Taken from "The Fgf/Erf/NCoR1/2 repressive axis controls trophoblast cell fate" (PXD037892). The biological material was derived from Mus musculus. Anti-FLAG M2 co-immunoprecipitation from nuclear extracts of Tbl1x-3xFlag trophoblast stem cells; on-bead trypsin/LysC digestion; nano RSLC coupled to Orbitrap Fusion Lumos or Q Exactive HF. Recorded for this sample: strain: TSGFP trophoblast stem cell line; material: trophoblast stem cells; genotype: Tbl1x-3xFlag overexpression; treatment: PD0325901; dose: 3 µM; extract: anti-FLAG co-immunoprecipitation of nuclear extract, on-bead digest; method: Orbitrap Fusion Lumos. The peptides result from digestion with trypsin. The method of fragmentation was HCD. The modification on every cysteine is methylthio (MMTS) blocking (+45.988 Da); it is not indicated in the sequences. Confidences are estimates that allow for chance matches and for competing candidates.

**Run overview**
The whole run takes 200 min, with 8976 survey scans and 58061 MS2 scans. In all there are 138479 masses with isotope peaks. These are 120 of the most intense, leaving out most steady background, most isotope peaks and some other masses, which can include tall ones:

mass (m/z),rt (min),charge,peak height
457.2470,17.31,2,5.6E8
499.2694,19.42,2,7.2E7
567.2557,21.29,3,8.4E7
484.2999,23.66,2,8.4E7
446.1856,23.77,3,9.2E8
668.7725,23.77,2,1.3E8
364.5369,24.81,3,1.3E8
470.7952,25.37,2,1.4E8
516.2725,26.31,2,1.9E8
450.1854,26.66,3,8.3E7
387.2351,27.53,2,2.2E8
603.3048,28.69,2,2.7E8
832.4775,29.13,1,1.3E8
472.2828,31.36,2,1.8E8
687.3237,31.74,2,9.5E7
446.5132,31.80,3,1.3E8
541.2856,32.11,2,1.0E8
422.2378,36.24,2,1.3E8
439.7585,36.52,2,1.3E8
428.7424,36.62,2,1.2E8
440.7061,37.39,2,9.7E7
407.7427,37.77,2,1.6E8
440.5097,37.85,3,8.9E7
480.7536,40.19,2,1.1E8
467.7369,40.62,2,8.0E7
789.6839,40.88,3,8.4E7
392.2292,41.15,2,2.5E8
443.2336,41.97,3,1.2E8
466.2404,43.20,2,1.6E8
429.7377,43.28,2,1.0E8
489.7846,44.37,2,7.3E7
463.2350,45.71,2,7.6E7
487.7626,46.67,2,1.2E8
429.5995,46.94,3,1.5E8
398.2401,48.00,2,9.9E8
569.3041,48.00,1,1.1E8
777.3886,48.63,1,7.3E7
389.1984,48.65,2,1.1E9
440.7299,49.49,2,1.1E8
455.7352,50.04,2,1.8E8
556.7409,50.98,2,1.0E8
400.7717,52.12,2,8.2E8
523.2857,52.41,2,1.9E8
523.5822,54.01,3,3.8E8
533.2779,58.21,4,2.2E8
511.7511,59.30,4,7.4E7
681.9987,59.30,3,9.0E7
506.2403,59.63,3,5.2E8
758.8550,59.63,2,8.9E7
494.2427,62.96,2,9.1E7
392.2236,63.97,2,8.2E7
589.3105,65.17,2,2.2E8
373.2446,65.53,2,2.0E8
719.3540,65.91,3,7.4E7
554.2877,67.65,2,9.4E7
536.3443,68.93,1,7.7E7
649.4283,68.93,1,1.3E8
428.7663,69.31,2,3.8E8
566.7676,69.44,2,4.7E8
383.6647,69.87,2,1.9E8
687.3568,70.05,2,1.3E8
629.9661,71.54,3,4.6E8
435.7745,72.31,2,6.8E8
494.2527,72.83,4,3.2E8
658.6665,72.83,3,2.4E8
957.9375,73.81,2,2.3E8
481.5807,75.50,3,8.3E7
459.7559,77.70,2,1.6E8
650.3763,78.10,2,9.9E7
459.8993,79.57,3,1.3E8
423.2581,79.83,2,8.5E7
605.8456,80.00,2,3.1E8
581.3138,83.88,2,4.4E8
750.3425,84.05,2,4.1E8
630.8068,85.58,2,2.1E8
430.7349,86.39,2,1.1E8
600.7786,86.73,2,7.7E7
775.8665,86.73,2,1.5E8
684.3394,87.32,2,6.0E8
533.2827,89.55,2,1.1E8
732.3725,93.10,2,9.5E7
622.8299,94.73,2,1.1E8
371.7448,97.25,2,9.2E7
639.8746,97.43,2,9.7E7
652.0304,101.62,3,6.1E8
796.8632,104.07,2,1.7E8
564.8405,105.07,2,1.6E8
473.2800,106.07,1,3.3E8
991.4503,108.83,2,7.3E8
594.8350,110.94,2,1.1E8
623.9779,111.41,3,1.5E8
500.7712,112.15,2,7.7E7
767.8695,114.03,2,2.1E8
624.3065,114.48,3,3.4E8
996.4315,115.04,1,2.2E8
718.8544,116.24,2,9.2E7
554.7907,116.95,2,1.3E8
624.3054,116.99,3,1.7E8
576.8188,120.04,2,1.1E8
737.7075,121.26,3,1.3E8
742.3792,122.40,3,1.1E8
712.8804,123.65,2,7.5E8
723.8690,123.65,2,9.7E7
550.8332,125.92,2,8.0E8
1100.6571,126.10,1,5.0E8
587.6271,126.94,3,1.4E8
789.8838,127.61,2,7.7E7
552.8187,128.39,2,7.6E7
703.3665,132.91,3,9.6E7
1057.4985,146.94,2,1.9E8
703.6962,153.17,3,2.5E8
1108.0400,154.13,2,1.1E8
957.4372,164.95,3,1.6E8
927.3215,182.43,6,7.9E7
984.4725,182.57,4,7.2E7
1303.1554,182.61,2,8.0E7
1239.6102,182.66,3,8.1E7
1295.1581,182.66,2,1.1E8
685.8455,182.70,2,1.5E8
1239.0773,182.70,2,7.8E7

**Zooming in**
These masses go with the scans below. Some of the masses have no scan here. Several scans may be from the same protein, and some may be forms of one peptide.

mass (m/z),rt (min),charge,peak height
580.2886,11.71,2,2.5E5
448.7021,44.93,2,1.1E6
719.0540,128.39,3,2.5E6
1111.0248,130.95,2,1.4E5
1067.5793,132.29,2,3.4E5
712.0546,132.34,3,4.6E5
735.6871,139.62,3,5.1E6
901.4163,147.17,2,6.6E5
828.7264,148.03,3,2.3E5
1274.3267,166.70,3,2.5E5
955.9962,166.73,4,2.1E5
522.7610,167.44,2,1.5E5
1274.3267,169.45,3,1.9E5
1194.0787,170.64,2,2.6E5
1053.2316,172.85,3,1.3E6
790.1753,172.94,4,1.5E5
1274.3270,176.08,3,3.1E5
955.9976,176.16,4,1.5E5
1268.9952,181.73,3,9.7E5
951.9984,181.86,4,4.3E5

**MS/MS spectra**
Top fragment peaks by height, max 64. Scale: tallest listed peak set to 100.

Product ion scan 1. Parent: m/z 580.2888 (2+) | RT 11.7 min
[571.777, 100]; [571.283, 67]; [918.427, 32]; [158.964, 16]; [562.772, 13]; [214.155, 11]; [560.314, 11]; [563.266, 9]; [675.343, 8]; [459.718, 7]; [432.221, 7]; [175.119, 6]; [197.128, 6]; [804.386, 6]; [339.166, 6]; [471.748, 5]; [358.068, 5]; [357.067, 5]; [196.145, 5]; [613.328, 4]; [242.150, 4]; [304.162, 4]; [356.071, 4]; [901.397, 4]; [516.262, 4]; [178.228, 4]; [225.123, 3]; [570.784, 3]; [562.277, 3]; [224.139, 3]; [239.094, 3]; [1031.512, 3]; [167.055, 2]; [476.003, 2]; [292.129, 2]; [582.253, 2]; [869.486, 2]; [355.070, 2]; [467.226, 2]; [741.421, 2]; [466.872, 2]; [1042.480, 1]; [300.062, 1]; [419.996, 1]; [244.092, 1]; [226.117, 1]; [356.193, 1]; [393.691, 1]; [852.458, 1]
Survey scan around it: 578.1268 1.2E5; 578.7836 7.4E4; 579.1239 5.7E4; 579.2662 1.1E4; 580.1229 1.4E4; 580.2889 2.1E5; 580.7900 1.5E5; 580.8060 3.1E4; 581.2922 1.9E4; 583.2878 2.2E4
Labelled peaks: 175.119 -> y1 +R; 304.162 -> y2 +E; 432.221 -> y3 +Q; 560.314 -> y4 +K; 675.343 -> y5 +N(+0.98); 804.386 -> y6 +E; 918.427 -> y7 +N; 459.718 -> y7++; 1031.512 -> y8 +L; 516.262 -> y8++; 242.150 -> b2 +QL; 356.193 -> b3 +N; 393.691 -> y6-H2O++; 901.397 -> y7-NH3; 224.139 -> b2-H2O; 225.123 -> b2-NH3; 339.166 -> b3-NH3; 467.226 -> b4-H2O; 582.253 -> b5-H2O; 214.155 -> a2; 571.283 -> p-H2O++; 571.777 -> p-NH3++; 244.092 -> NE internal
Hits:
1) QLNEN(+0.98)KQER (firm)
Source protein: Splicing factor U2AF 65 kDa subunit (U2af2, P26369)

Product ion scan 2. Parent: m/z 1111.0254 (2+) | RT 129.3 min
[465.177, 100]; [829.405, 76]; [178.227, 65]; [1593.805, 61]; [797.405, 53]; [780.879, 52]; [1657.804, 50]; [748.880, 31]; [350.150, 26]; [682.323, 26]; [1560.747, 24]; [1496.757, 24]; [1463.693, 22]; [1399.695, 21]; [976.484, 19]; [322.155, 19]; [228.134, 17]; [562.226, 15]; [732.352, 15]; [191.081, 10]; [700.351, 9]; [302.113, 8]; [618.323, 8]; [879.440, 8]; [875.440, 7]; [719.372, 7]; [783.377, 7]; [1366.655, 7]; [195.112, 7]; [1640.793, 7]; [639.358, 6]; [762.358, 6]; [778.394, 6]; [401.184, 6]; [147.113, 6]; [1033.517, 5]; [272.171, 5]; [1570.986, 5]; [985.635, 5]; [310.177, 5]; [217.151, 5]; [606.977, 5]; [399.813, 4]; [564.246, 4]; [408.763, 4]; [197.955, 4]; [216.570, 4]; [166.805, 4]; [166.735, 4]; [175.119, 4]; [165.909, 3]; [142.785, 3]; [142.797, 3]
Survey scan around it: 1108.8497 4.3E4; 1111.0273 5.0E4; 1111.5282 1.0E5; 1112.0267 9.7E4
Labelled peaks: 147.113 -> y1 +K; 310.177 -> y2 +Y; 682.323 -> y5 +PM(+15.99)Q; 783.377 -> y6 +T; 1033.517 -> y8 +HI; 1366.655 -> y11 +GFE; 1463.693 -> y12 +P; 732.352 -> y12++; 1560.747 -> y13 +P; 780.879 -> y13++; 1657.804 -> y14 +P; 829.405 -> y14++; 350.150 -> b2 +YW; 465.177 -> b3 +D; 564.246 -> b4 +V; 618.323 -> y5-CH4SO; 719.372 -> y6-CH4SO; 1399.695 -> y12-CH4SO; 700.351 -> y12-CH4SO++; 1496.757 -> y13-CH4SO; 748.880 -> y13-CH4SO++; 1593.805 -> y14-CH4SO; 797.405 -> y14-CH4SO++; 322.155 -> a2; 195.112 -> PP internal; 302.113 -> WD internal; 401.184 -> WDV internal
Hits:
1) YWDVPPPGFEHITPM(+15.99)QYK (firm)
Source protein: Splicing factor U2AF 65 kDa subunit (U2af2, P26369)

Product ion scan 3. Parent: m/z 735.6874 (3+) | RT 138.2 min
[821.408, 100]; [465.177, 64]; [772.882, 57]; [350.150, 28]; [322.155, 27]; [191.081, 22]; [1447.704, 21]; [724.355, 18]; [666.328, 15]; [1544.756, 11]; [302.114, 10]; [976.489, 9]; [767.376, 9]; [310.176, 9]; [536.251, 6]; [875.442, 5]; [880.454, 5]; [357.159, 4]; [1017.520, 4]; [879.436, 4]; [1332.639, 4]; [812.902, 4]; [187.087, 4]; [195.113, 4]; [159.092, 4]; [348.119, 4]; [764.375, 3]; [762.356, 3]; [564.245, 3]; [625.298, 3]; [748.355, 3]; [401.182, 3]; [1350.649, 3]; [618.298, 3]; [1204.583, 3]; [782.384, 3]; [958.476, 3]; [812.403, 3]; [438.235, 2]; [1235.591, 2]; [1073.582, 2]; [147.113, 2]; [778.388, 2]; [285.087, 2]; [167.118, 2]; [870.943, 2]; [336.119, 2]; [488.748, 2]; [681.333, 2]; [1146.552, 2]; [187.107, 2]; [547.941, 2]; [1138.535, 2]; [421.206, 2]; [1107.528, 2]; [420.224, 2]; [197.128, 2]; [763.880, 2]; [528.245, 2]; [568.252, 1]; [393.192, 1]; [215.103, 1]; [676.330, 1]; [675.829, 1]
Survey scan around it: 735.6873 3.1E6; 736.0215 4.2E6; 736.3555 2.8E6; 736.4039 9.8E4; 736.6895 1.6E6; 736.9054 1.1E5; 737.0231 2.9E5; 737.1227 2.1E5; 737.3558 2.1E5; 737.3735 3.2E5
Relative to scan 2, the neutral mass is about 16.00 Da lighter. Recurring here: scan 2's b2, b3, b4, y1 and y2. Moved by the same mass: that scan's y5 to 666.328, y6 to 767.376, y8 to 1017.520, y11 to 1350.649, y12 to 1447.704.
Labelled peaks: 147.113 -> y1 +K; 310.176 -> y2 +Y; 438.235 -> y3 +Q; 666.328 -> y5 +PM; 767.376 -> y6 +T; 880.454 -> y7 +I; 1017.520 -> y8 +H; 1146.552 -> y9 +E; 1350.649 -> y11 +GF; 675.829 -> y11++; 1447.704 -> y12 +P; 724.355 -> y12++; 1544.756 -> y13 +P; 772.882 -> y13++; 821.408 -> y14++ +P; 870.943 -> y15++ +V; 681.333 -> y17+++ +WD; 350.150 -> b2 +YW; 465.177 -> b3 +D; 564.245 -> b4 +V; 420.224 -> y3-H2O; 421.206 -> y3-NH3; 1332.639 -> y11-H2O; 763.880 -> y13-H2O++; 764.375 -> y13-NH3++; 812.403 -> y14-H2O++; 812.902 -> y14-NH3++; 322.155 -> a2; 536.251 -> a4; 167.118 -> PP-CO internal; 187.107 -> DV-CO internal; 195.113 -> PP internal; 197.128 -> VP internal; 215.103 -> DV internal; 302.114 -> WD internal; 357.159 -> PMQ internal; 401.182 -> WDV internal; 528.245 -> PPGFE internal; 568.252 -> PGFEH internal; 625.298 -> PPPGFE internal; 159.092 -> Imm-W; 676.330 -> y11++ M+1
Hits:
1) YWDVPPPGFEHITPMQYK (firm)
Source protein: Splicing factor U2AF 65 kDa subunit (U2af2, P26369)

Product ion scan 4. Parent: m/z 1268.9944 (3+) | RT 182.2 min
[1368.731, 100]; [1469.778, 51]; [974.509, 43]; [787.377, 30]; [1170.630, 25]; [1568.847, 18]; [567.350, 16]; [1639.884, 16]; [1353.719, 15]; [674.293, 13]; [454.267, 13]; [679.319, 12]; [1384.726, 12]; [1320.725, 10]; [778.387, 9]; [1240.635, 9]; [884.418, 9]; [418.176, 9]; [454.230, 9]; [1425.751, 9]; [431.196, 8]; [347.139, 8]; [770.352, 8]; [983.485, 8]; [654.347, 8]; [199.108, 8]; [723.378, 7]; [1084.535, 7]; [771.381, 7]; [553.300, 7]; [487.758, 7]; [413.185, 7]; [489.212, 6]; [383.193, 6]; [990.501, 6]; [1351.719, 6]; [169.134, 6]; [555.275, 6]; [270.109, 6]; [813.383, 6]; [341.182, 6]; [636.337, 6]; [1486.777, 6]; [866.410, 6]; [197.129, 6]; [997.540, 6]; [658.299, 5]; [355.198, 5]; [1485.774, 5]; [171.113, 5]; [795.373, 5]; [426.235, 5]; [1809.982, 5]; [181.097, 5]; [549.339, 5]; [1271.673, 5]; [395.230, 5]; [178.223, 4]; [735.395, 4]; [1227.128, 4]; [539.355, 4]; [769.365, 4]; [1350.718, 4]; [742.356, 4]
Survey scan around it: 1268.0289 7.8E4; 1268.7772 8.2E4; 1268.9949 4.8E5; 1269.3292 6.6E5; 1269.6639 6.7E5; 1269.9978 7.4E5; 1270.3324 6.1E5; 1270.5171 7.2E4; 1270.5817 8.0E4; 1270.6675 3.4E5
Labelled peaks: 679.319 -> y6; 778.387 -> y7 +V; 974.509 -> y9 +PV; 487.758 -> y9++; 1170.630 -> y11 +PV; 1271.673 -> y12 +T; 636.337 -> y12++; 1368.731 -> y13 +P; 1469.778 -> y14 +T; 735.395 -> y14++; 1568.847 -> y15 +V; 1639.884 -> y16 +A; 1809.982 -> y18 +GL; 1425.751 -> y28++; 347.139 -> b3 +AM(+15.99)Q; 418.176 -> b4 +A; 489.212 -> b5 +A; 674.293 -> b7 +GQ; 787.377 -> b8 +I; 1240.635 -> b13; 1353.719 -> b14 +L; 1350.718 -> y13-H2O; 723.378 -> b8-CH4SO; 769.365 -> b8-H2O; 770.352 -> b8-NH3; 169.134 -> PV-CO internal; 171.113 -> GL internal; 181.097 -> PT-H2O internal; 197.129 -> PV internal; 199.108 -> PT internal; 270.109 -> PDG internal; 341.182 -> PATA internal; 383.193 -> PDGL internal; 395.230 -> PTPV internal; 431.196 -> PTMT internal; 454.230 -> PDGLA internal; 454.267 -> PATAL internal; 549.339 -> PVPVVG internal; 553.300 -> PDGLAV internal; 567.350 -> PATALL internal; 1351.719 -> y13-H2O M+1
Hits:
1) AM(+15.99)QAAGQIPATALLPTMTPDGLAVTPTPVPVVGSQMTR (firm)
Source protein: Splicing factor U2AF 65 kDa subunit (U2af2, P26369)

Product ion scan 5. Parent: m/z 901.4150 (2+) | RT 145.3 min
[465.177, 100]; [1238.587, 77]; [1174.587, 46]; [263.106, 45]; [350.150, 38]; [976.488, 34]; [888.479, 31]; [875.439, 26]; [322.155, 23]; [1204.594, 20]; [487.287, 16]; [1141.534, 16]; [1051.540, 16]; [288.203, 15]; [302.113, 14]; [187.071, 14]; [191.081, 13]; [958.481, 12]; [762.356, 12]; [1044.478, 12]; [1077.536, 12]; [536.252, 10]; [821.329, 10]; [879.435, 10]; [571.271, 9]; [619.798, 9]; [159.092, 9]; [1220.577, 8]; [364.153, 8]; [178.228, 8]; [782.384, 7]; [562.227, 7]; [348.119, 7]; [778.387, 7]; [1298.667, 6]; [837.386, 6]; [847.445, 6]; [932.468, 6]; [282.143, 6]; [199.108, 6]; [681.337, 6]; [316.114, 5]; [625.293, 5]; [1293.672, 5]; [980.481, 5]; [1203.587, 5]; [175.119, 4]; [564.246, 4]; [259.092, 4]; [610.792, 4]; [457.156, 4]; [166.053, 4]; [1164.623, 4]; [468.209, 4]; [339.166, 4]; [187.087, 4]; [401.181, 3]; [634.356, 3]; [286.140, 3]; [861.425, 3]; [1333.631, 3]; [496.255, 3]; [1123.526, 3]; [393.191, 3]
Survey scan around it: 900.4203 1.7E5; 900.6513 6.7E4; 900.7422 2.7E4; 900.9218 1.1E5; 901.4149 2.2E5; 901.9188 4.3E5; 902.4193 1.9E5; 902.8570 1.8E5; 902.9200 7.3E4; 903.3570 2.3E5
Against scan 2, this peptide measures about 419.22 Da lighter. Recurring here: that scan's b2, b3 and b4. Moved by the same mass, divided by the ion's charge: scan 2's y5 to 263.106 (y2 here), y6 to 364.153 (y3 here), y12 to 1044.478 (y9 here), y13 to 1141.534 (y10 here), y13++ to 571.271 (y10++ here).
Labelled peaks: 166.053 -> y1 +M(+15.99); 263.106 -> y2 +P; 364.153 -> y3 +T; 1044.478 -> y9; 1141.534 -> y10 +P; 571.271 -> y10++; 1238.587 -> y11 +P; 619.798 -> y11++; 350.150 -> b2 +YW; 465.177 -> b3 +D; 564.246 -> b4 +V; 199.108 -> y2-CH4SO; 980.481 -> y9-CH4SO; 1077.536 -> y10-CH4SO; 1123.526 -> y10-H2O; 1174.587 -> y11-CH4SO; 1220.577 -> y11-H2O; 610.792 -> y11-H2O++; 837.386 -> b7-H2O; 322.155 -> a2; 536.252 -> a4; 302.113 -> WD internal; 401.181 -> WDV internal; 496.255 -> PPPGF internal; 625.293 -> PPPGFE internal; 681.337 -> PGFEHI internal; 159.092 -> Imm-W
Hits:
1) YWDVPPPGFEHITPM(+15.99) (good)
2) YWDVPPPGFEHITP(+15.99)M (speculative)
Too few site-determining ions to place the modification firmly.
Source protein: Splicing factor U2AF 65 kDa subunit (U2af2, P26369)

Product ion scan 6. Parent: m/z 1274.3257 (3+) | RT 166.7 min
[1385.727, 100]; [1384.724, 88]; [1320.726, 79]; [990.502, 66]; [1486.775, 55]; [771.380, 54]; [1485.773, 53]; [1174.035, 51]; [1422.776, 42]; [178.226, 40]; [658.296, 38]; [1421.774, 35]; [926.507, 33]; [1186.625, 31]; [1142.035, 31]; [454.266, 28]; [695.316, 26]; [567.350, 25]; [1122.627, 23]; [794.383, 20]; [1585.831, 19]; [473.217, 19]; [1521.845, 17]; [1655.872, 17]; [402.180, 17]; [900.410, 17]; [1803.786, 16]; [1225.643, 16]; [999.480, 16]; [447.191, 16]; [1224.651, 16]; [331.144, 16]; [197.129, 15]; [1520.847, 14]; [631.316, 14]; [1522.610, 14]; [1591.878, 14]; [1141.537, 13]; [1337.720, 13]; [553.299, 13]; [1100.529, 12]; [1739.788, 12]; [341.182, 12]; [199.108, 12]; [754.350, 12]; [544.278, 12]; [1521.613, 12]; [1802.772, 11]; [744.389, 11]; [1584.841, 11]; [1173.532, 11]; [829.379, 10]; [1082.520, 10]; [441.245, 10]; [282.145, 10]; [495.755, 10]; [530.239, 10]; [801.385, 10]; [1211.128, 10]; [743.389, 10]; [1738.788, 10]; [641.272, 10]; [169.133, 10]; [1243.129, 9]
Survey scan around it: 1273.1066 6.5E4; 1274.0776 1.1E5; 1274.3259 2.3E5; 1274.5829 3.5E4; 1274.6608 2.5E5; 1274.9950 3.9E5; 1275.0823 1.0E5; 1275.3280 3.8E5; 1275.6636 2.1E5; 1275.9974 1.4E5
Compared with scan 4, this peptide measures about 15.99 Da heavier. Shifted by that mass, divided by the ion's charge: scan 4's y6 to 695.316, y7 to 794.383, y9 to 990.502, y9++ to 495.755, y11 to 1186.625.
Labelled peaks: 695.316 -> y6; 794.383 -> y7 +V; 990.502 -> y9 +PV; 495.755 -> y9++; 1186.625 -> y11 +PV; 1384.724 -> y13 +PT; 1485.773 -> y14 +T; 743.389 -> y14++; 1584.841 -> y15 +V; 1655.872 -> y16 +A; 331.144 -> b3 +AMQ; 402.180 -> b4 +A; 473.217 -> b5 +A; 530.239 -> b6 +G; 658.296 -> b7 +Q; 771.380 -> b8 +I; 1337.720 -> b14; 631.316 -> y6-CH4SO; 926.507 -> y9-CH4SO; 1122.627 -> y11-CH4SO; 1320.726 -> y13-CH4SO; 1421.774 -> y14-CH4SO; 1520.847 -> y15-CH4SO; 1591.878 -> y16-CH4SO; 641.272 -> b7-NH3; 754.350 -> b8-NH3; 341.182 -> PATA internal; 447.191 -> PTM(+15.99)T internal; 454.266 -> PATAL internal; 553.299 -> PDGLAV internal; 567.350 -> PATALL internal; 1385.727 -> y13 M+1; 1422.776 -> y14-CH4SO M+1; 1486.775 -> y14 M+1; 1521.845 -> y15-CH4SO M+1; 1585.831 -> y15 M+1
Hits:
1) AMQAAGQIPATALLPTM(+15.99)TPDGLAVTPTPVPVVGSQM(+15.99)TR (good)
Source protein: Splicing factor U2AF 65 kDa subunit (U2af2, P26369)

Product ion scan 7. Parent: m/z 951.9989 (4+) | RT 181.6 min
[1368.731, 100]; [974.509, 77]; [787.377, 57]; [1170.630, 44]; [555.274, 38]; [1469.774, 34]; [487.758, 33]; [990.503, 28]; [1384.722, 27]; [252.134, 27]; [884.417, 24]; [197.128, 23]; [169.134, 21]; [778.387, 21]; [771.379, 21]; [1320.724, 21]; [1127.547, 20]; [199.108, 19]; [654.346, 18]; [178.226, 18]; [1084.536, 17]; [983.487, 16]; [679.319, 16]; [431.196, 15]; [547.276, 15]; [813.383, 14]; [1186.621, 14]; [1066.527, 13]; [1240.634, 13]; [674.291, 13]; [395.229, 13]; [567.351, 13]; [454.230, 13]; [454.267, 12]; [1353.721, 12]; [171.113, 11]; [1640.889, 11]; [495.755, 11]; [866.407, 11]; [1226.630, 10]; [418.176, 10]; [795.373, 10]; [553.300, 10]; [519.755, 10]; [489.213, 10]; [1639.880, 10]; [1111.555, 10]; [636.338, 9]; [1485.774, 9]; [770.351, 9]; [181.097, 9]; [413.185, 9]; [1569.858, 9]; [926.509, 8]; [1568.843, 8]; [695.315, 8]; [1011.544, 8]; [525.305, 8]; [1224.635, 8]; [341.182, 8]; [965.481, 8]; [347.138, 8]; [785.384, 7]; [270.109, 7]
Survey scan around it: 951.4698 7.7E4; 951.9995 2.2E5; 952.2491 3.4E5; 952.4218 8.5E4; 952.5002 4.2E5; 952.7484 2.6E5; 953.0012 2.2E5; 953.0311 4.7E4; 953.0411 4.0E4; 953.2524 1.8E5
The same neutral mass as scan 4, in a different charge state. Recurring here: that scan's y9, y9++, y11, y12++, y13, y14, y15 and y16.
Labelled peaks: 679.319 -> y6; 778.387 -> y7 +V; 974.509 -> y9 +PV; 487.758 -> y9++; 1170.630 -> y11 +PV; 636.338 -> y12++ +T; 1368.731 -> y13 +P; 1469.774 -> y14 +T; 1568.843 -> y15 +V; 1639.880 -> y16 +A; 1011.544 -> y20++; 1226.630 -> y24++; 347.138 -> b3 +AM(+15.99)Q; 418.176 -> b4 +A; 489.213 -> b5 +A; 674.291 -> b7 +GQ; 787.377 -> b8 +I; 1127.547 -> b12; 1240.634 -> b13 +L; 1353.721 -> b14 +L; 770.351 -> b8-NH3; 169.134 -> PV-CO internal; 171.113 -> GL internal; 181.097 -> PT-H2O internal; 197.128 -> PV internal; 199.108 -> PT internal; 270.109 -> PDG internal; 341.182 -> PATA internal; 395.229 -> PTPV internal; 431.196 -> PTMT internal; 454.230 -> PDGLA internal; 454.267 -> PATAL internal; 553.300 -> PDGLAV internal; 567.351 -> PATALL internal; 1569.858 -> y15 M+1; 1640.889 -> y16 M+1
Hits:
1) AM(+15.99)QAAGQIPATALLPTMTPDGLAVTPTPVPVVGSQMTR (firm)
Source protein: Splicing factor U2AF 65 kDa subunit (U2af2, P26369)

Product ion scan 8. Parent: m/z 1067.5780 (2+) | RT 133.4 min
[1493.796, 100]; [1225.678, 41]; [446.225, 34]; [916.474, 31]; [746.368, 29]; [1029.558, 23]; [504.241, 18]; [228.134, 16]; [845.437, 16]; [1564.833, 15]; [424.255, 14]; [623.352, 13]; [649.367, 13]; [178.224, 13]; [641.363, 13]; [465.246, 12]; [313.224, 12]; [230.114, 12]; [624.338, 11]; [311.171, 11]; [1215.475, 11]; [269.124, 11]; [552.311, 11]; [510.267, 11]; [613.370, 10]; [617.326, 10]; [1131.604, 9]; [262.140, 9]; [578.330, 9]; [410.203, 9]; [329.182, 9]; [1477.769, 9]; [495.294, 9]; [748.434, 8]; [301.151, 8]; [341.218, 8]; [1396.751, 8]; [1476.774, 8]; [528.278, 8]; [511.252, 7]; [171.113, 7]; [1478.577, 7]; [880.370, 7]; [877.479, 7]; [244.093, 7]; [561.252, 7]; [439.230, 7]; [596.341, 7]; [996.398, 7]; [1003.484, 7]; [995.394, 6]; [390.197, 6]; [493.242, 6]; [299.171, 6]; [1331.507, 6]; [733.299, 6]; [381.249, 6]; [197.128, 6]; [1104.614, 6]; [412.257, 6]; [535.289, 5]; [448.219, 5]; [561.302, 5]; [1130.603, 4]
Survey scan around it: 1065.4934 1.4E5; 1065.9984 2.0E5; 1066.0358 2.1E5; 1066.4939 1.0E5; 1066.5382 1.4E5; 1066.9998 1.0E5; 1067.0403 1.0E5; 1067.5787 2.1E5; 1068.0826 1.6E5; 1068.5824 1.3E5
Labelled peaks: 262.140 -> y2 +DK; 390.197 -> y3 +Q; 504.241 -> y4 +N; 617.326 -> y5 +I; 746.368 -> y6 +Q(+0.98); 845.437 -> y7 +V; 916.474 -> y8 +A; 1029.558 -> y9 +L; 1225.678 -> y11 +PV; 1396.751 -> y13 +GN; 1493.796 -> y14 +P; 1564.833 -> y15 +A; 171.113 -> b2 +LG; 228.134 -> b3 +G; 341.218 -> b4 +L; 641.363 -> b7 +TQA; 1476.774 -> y14-NH3; 424.255 -> b5-H2O; 552.311 -> b6-H2O; 623.352 -> b7-H2O; 624.338 -> b7-NH3; 313.224 -> a4; 613.370 -> a7; 197.128 -> PV internal; 230.114 -> TQ internal; 244.093 -> QD internal; 269.124 -> PGN internal; 301.151 -> TQA internal; 311.171 -> NPV internal; 329.182 -> GGLT internal; 381.249 -> PVLA internal; 465.246 -> PGNPV internal; 578.330 -> PGNPVL internal; 1477.769 -> y14-NH3 M+1
Hits:
1) LGGLTQAPGNPVLAVQ(+0.98)INQDK (firm)
Source protein: Splicing factor U2AF 65 kDa subunit (U2af2, P26369)

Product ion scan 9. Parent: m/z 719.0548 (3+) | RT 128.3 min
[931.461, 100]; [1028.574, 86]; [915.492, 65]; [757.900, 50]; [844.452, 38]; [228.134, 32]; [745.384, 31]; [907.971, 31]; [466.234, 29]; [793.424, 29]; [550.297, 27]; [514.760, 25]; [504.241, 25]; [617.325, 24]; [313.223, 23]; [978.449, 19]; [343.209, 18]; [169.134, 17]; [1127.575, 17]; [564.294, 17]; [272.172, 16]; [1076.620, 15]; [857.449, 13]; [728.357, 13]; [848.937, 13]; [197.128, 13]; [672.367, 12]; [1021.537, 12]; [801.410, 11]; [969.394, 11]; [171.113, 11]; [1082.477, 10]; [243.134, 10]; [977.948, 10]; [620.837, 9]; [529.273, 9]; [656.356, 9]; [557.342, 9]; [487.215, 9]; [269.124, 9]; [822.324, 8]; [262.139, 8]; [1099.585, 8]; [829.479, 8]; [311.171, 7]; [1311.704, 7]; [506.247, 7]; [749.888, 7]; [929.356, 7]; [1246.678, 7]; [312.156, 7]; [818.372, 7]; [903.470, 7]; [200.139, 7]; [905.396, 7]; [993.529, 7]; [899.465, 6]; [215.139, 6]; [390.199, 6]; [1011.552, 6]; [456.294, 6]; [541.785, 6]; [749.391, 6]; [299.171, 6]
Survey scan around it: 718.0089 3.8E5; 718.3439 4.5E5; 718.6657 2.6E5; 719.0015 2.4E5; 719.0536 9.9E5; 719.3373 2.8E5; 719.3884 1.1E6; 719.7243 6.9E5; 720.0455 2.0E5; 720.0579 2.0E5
Labelled peaks: -
Hits: none found

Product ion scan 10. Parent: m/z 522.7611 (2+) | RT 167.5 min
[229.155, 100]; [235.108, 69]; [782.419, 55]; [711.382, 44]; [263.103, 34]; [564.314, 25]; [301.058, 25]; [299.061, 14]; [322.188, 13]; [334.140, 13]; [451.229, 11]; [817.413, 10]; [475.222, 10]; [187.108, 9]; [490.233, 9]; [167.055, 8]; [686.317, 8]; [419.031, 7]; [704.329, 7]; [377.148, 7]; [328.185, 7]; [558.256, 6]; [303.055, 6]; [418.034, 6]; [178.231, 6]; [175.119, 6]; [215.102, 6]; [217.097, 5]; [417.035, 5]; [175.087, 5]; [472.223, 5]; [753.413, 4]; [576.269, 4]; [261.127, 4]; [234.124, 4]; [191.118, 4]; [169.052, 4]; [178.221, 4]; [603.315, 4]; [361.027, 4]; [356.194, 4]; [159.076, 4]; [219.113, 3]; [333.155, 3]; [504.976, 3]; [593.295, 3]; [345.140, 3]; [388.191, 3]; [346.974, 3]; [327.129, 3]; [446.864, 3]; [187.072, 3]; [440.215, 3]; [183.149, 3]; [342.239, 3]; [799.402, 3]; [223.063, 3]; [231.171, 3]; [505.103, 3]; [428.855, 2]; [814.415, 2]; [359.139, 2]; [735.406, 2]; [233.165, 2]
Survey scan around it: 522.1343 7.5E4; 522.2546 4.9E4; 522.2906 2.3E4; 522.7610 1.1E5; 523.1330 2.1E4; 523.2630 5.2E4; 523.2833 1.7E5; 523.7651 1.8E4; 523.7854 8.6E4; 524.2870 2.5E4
Labelled peaks: 175.119 -> y1 +R; 322.188 -> y2 +F; 451.229 -> y3 +E; 564.314 -> y4 +L; 711.382 -> y5 +F; 356.194 -> y5++; 782.419 -> y6 +A; 263.103 -> b2 +N(+0.98)F; 334.140 -> b3 +A; 235.108 -> a2; 191.118 -> FA-CO internal; 219.113 -> FA internal
Hits:
1) N(+0.98)FAFLEFR (firm)
Source protein: Splicing factor U2AF 65 kDa subunit (U2af2, P26369)

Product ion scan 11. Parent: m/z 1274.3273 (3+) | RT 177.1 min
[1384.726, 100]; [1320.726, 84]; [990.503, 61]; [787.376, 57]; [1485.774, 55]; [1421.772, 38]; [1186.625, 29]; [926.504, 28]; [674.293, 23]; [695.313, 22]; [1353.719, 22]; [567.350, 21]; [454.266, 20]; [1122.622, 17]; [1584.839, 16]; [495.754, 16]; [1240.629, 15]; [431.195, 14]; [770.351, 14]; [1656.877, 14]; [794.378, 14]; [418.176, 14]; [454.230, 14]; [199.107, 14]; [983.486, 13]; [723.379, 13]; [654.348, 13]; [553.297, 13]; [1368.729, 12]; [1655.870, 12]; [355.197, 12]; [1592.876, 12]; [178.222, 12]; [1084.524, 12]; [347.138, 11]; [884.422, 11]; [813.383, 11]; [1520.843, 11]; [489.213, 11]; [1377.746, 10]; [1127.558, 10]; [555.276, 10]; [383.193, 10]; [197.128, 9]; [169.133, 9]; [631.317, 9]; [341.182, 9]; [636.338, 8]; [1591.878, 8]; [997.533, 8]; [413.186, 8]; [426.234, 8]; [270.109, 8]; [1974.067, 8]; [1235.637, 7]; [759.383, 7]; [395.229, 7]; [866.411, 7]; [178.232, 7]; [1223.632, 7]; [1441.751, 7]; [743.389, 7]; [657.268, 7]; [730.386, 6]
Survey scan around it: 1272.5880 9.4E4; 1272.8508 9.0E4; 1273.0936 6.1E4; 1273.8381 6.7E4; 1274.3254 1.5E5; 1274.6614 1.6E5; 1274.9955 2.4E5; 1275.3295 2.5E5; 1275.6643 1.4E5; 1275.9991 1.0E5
Same precursor as scan 6, but 10 min later. A modification may sit on another residue here, which would move the fragments between the two sites. Recurring here: scan 6's y9, y9++, y11, y13, y14, y14++, y15 and y16.
Labelled peaks: 695.313 -> y6; 794.378 -> y7 +V; 990.503 -> y9 +PV; 495.754 -> y9++; 1186.625 -> y11 +PV; 1384.726 -> y13 +PT; 1485.774 -> y14 +T; 743.389 -> y14++; 1584.839 -> y15 +V; 1655.870 -> y16 +A; 347.138 -> b3 +AM(+15.99)Q; 418.176 -> b4 +A; 489.213 -> b5 +A; 674.293 -> b7 +GQ; 787.376 -> b8 +I; 884.422 -> b9 +P; 1127.558 -> b12 +ATA; 1240.629 -> b13 +L; 1353.719 -> b14 +L; 631.317 -> y6-CH4SO; 730.386 -> y7-CH4SO; 926.504 -> y9-CH4SO; 1122.622 -> y11-CH4SO; 1320.726 -> y13-CH4SO; 1421.772 -> y14-CH4SO; 1520.843 -> y15-CH4SO; 1591.878 -> y16-CH4SO; 1974.067 -> y20-CH4SO; 657.268 -> b7-NH3; 723.379 -> b8-CH4SO; 770.351 -> b8-NH3; 866.411 -> b9-H2O; 759.383 -> a8; 169.133 -> PV-CO internal; 197.128 -> PV internal; 199.107 -> PT internal; 270.109 -> PDG internal; 341.182 -> PATA internal; 383.193 -> PDGL internal; 395.229 -> PTPV internal; 431.195 -> PTMT internal; 454.230 -> PDGLA internal; 454.266 -> PATAL internal; 553.297 -> PDGLAV internal; 567.350 -> PATALL internal; 1592.876 -> y16-CH4SO M+1; 1656.877 -> y16 M+1
Hits:
1) AM(+15.99)QAAGQIPATALLPTMTPDGLAVTPTPVPVVGSQM(+15.99)TR (good)
Source protein: Splicing factor U2AF 65 kDa subunit (U2af2, P26369)

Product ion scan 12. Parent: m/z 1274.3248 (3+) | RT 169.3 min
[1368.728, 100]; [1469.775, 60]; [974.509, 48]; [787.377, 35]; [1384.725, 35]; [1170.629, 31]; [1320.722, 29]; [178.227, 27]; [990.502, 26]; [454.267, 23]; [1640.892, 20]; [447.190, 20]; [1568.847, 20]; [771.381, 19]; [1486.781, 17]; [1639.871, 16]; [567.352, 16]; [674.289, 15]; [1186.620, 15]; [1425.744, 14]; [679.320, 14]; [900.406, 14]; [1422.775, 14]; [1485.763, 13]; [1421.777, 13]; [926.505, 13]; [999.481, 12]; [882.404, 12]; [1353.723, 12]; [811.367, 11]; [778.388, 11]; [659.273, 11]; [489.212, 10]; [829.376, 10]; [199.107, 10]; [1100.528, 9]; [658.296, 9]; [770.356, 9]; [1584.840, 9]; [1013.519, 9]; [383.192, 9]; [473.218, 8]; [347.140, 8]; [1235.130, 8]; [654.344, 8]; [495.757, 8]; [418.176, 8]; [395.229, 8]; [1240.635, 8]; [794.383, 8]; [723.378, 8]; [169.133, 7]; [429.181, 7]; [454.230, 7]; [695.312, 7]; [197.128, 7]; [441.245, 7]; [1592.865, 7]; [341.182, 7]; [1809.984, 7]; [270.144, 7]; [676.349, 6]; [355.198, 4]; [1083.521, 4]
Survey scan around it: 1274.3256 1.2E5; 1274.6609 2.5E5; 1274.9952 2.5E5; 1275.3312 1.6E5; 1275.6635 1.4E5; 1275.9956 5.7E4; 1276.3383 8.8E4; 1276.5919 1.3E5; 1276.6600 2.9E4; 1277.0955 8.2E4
Same precursor as scan 11, but 8 min earlier. A modification may sit on another residue here, which would move the fragments between the two sites. Recurring here: scan 11's b3, b4, b5, b7, b8, b13 and b14.
Labelled peaks: 679.320 -> y6; 778.388 -> y7 +V; 974.509 -> y9 +PV; 1170.629 -> y11 +PV; 1368.728 -> y13 +PT; 1469.775 -> y14 +T; 1568.847 -> y15 +V; 1639.871 -> y16 +A; 1809.984 -> y18 +GL; 347.140 -> b3 +AM(+15.99)Q; 418.176 -> b4 +A; 489.212 -> b5 +A; 674.289 -> b7 +GQ; 787.377 -> b8 +I; 1240.635 -> b13; 1353.723 -> b14 +L; 676.349 -> y13-NH3++; 723.378 -> b8-CH4SO; 770.356 -> b8-NH3; 169.133 -> PV-CO internal; 197.128 -> PV internal; 199.107 -> PT internal; 270.144 -> PAT internal; 341.182 -> PATA internal; 383.192 -> PDGL internal; 395.229 -> PTPV internal; 447.190 -> PTM(+15.99)T internal; 454.230 -> PDGLA internal; 454.267 -> PATAL internal; 567.352 -> PATALL internal; 659.273 -> PTM(+15.99)TPD internal
Hits:
1) AM(+15.99)QAAGQIPATALLPTM(+15.99)TPDGLAVTPTPVPVVGSQMTR (good)
Source protein: Splicing factor U2AF 65 kDa subunit (U2af2, P26369)

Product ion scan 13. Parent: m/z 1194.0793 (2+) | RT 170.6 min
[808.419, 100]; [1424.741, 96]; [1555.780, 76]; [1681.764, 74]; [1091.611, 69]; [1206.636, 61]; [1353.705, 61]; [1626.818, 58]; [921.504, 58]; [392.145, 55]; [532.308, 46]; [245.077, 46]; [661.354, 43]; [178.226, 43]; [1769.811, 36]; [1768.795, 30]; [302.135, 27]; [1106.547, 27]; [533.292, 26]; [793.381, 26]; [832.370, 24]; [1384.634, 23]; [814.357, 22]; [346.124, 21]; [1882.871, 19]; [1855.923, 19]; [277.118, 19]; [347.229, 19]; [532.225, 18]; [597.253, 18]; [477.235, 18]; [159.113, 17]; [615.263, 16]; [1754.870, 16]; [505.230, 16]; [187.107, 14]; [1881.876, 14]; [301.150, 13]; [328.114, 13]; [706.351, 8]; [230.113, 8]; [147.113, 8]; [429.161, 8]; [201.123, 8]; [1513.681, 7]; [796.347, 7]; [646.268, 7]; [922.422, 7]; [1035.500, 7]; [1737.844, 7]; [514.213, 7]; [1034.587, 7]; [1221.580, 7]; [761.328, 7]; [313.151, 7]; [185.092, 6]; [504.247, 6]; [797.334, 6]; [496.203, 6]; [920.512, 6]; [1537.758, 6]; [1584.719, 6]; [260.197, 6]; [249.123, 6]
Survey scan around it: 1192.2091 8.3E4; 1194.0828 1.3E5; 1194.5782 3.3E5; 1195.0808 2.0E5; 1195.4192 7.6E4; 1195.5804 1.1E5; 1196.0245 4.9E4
Labelled peaks: 147.113 -> y1 +K; 260.197 -> y2 +L; 347.229 -> y3 +S; 532.308 -> y5 +GQ; 661.354 -> y6 +Q(+0.98); 808.419 -> y7 +F; 921.504 -> y8 +I; 1034.587 -> y9 +I; 1091.611 -> y10 +G; 1206.636 -> y11 +D; 1353.705 -> y12 +F; 1424.741 -> y13 +A; 1555.780 -> y14 +M; 1626.818 -> y15 +A; 1754.870 -> y16 +Q; 1855.923 -> y17 +T; 187.107 -> b2 +SV; 302.135 -> b3 +D; 532.225 -> b5 +ET; 761.328 -> b7 +TQ; 832.370 -> b8 +A; 1537.758 -> y14-H2O; 1737.844 -> y16-NH3; 514.213 -> b5-H2O; 615.263 -> b6-H2O; 814.357 -> b8-H2O; 159.113 -> a2; 201.123 -> SL internal; 230.113 -> TQ internal; 245.077 -> DE internal; 249.123 -> FQ(+0.98)-CO internal; 277.118 -> FQ(+0.98) internal; 301.150 -> TQA internal; 328.114 -> DET-H2O internal; 346.124 -> DET internal
Hits:
1) SVDETTQAMAFDGIIFQ(+0.98)GQSLK (good)
2) SVDETTQAMAFDGIIFQGQ(+0.98)SLK (speculative)
Too few site-determining ions to place the modification firmly.
Source protein: Splicing factor U2AF 65 kDa subunit (U2af2, P26369)

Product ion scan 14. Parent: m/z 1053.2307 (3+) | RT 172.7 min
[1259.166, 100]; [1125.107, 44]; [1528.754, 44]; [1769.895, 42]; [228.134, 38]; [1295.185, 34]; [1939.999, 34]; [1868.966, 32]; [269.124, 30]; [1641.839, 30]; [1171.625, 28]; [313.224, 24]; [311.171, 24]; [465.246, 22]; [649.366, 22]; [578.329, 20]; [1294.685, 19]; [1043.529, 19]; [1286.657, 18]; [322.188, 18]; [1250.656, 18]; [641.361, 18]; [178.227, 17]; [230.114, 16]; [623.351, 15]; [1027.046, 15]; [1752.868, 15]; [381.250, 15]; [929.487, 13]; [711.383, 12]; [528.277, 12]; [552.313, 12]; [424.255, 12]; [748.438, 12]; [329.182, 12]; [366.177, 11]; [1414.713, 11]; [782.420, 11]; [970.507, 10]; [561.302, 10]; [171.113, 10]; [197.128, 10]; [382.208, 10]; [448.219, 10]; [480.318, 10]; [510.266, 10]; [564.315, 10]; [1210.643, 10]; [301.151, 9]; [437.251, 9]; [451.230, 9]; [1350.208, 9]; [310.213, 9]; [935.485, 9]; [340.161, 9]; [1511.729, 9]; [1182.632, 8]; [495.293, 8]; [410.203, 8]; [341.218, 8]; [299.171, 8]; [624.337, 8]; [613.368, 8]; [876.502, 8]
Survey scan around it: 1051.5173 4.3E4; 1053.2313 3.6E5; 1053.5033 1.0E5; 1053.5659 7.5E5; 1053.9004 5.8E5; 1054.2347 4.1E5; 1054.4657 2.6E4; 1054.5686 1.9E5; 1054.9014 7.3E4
Compared with scan 8, this peptide measures about 1023.53 Da heavier. Shared peaks include scan 8's b2, b3, b4 and b7. Moved by the same mass: scan 8's y6 to 1769.895 (y14 here), y7 to 1868.966 (y15 here), y8 to 1939.999 (y16 here).
Labelled peaks: 322.188 -> y2 +FR; 451.230 -> y3 +E; 564.315 -> y4 +L; 711.383 -> y5 +F; 782.420 -> y6 +A; 929.487 -> y7 +F; 465.246 -> y7++; 1043.529 -> y8 +N; 1171.625 -> y9 +K; 1286.657 -> y10 +D; 1414.713 -> y11 +Q; 1528.754 -> y12 +N; 1641.839 -> y13 +I; 1769.895 -> y14 +Q; 1868.966 -> y15 +V; 1939.999 -> y16 +A; 970.507 -> y16++; 1027.046 -> y17++ +L; 1125.107 -> y19++ +PV; 1210.643 -> y21++ +GN; 1259.166 -> y22++ +P; 1294.685 -> y23++ +A; 171.113 -> b2 +LG; 228.134 -> b3 +G; 341.218 -> b4 +L; 641.361 -> b7 +TQA; 1511.729 -> y12-NH3; 1752.868 -> y14-NH3; 1250.656 -> y22-NH3++; 1350.208 -> y24-NH3++; 424.255 -> b5-H2O; 552.313 -> b6-H2O; 623.351 -> b7-H2O; 624.337 -> b7-NH3; 313.224 -> a4; 613.368 -> a7; 197.128 -> PV internal; 230.114 -> TQ internal; 269.124 -> PGN internal; 299.171 -> AVQ internal; 301.151 -> TQA internal; 310.213 -> PVL internal; 311.171 -> NPV internal; 329.182 -> GGLT internal; 340.161 -> APGN internal; 366.177 -> PGNP internal; 381.250 -> PVLA internal; 480.318 -> PVLAV internal; 578.329 -> PGNPVL internal; 1295.185 -> y23++ M+1
Hits:
1) LGGLTQAPGNPVLAVQINQDKNFAFLEFR (firm)
Source protein: Splicing factor U2AF 65 kDa subunit (U2af2, P26369)

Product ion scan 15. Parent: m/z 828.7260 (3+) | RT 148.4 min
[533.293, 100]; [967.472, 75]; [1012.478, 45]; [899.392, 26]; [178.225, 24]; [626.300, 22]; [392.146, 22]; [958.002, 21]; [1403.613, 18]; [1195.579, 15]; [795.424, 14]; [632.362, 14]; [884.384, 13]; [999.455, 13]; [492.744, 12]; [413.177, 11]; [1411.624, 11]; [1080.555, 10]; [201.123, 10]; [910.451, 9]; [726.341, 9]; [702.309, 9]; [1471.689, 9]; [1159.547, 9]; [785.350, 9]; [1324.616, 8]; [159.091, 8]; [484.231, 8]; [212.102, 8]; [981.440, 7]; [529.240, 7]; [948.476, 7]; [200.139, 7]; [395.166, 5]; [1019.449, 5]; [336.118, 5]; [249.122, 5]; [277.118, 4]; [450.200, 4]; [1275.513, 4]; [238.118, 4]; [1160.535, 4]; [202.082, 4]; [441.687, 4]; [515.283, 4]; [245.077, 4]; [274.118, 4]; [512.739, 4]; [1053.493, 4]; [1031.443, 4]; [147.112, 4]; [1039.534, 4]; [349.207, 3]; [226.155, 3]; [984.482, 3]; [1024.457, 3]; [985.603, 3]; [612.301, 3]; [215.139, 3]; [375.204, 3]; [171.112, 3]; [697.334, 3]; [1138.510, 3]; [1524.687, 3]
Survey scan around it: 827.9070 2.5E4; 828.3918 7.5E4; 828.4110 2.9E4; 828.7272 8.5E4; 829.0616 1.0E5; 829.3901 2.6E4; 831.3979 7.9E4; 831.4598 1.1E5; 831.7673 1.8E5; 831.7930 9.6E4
Labelled peaks: -
Hits: none found

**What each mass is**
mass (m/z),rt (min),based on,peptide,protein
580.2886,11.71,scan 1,QLNEN(+0.98)KQER,U2af2
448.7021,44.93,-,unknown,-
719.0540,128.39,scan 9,unknown,-
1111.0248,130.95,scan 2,YWDVPPPGFEHITPM(+15.99)QYK,U2af2
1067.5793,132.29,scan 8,LGGLTQAPGNPVLAVQ(+0.98)INQDK,U2af2
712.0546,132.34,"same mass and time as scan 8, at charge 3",LGGLTQAPGNPVLAVQ(+0.98)INQDK,U2af2
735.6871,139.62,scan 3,YWDVPPPGFEHITPMQYK,U2af2
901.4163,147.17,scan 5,YWDVPPPGFEHITPM(+15.99) (site uncertain),U2af2
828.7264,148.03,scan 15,unknown,-
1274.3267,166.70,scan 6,AMQAAGQIPATALLPTM(+15.99)TPDGLAVTPTPVPVVGSQM(+15.99)TR,U2af2
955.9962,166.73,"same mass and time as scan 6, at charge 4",AMQAAGQIPATALLPTM(+15.99)TPDGLAVTPTPVPVVGSQM(+15.99)TR,U2af2
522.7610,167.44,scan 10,N(+0.98)FAFLEFR,U2af2
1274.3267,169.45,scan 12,AM(+15.99)QAAGQIPATALLPTM(+15.99)TPDGLAVTPTPVPVVGSQMTR,U2af2
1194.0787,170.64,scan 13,SVDETTQAMAFDGIIFQ(+0.98)GQSLK (site uncertain),U2af2
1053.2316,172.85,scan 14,LGGLTQAPGNPVLAVQINQDKNFAFLEFR,U2af2
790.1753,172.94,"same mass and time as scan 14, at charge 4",LGGLTQAPGNPVLAVQINQDKNFAFLEFR,U2af2
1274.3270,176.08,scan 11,AM(+15.99)QAAGQIPATALLPTMTPDGLAVTPTPVPVVGSQM(+15.99)TR,U2af2
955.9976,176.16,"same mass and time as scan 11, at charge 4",AM(+15.99)QAAGQIPATALLPTMTPDGLAVTPTPVPVVGSQM(+15.99)TR,U2af2
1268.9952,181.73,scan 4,AM(+15.99)QAAGQIPATALLPTMTPDGLAVTPTPVPVVGSQMTR,U2af2
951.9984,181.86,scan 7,AM(+15.99)QAAGQIPATALLPTMTPDGLAVTPTPVPVVGSQMTR,U2af2

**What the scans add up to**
- Scans 1, 2, 3, 4, 5, 6, 7, 8, 10, 11, 12, 13 and 14: 8 peptides of Splicing factor U2AF 65 kDa subunit (U2af2, P26369). These scans cover residues 10-18, 91-146 and 175-225 of its 475 residues.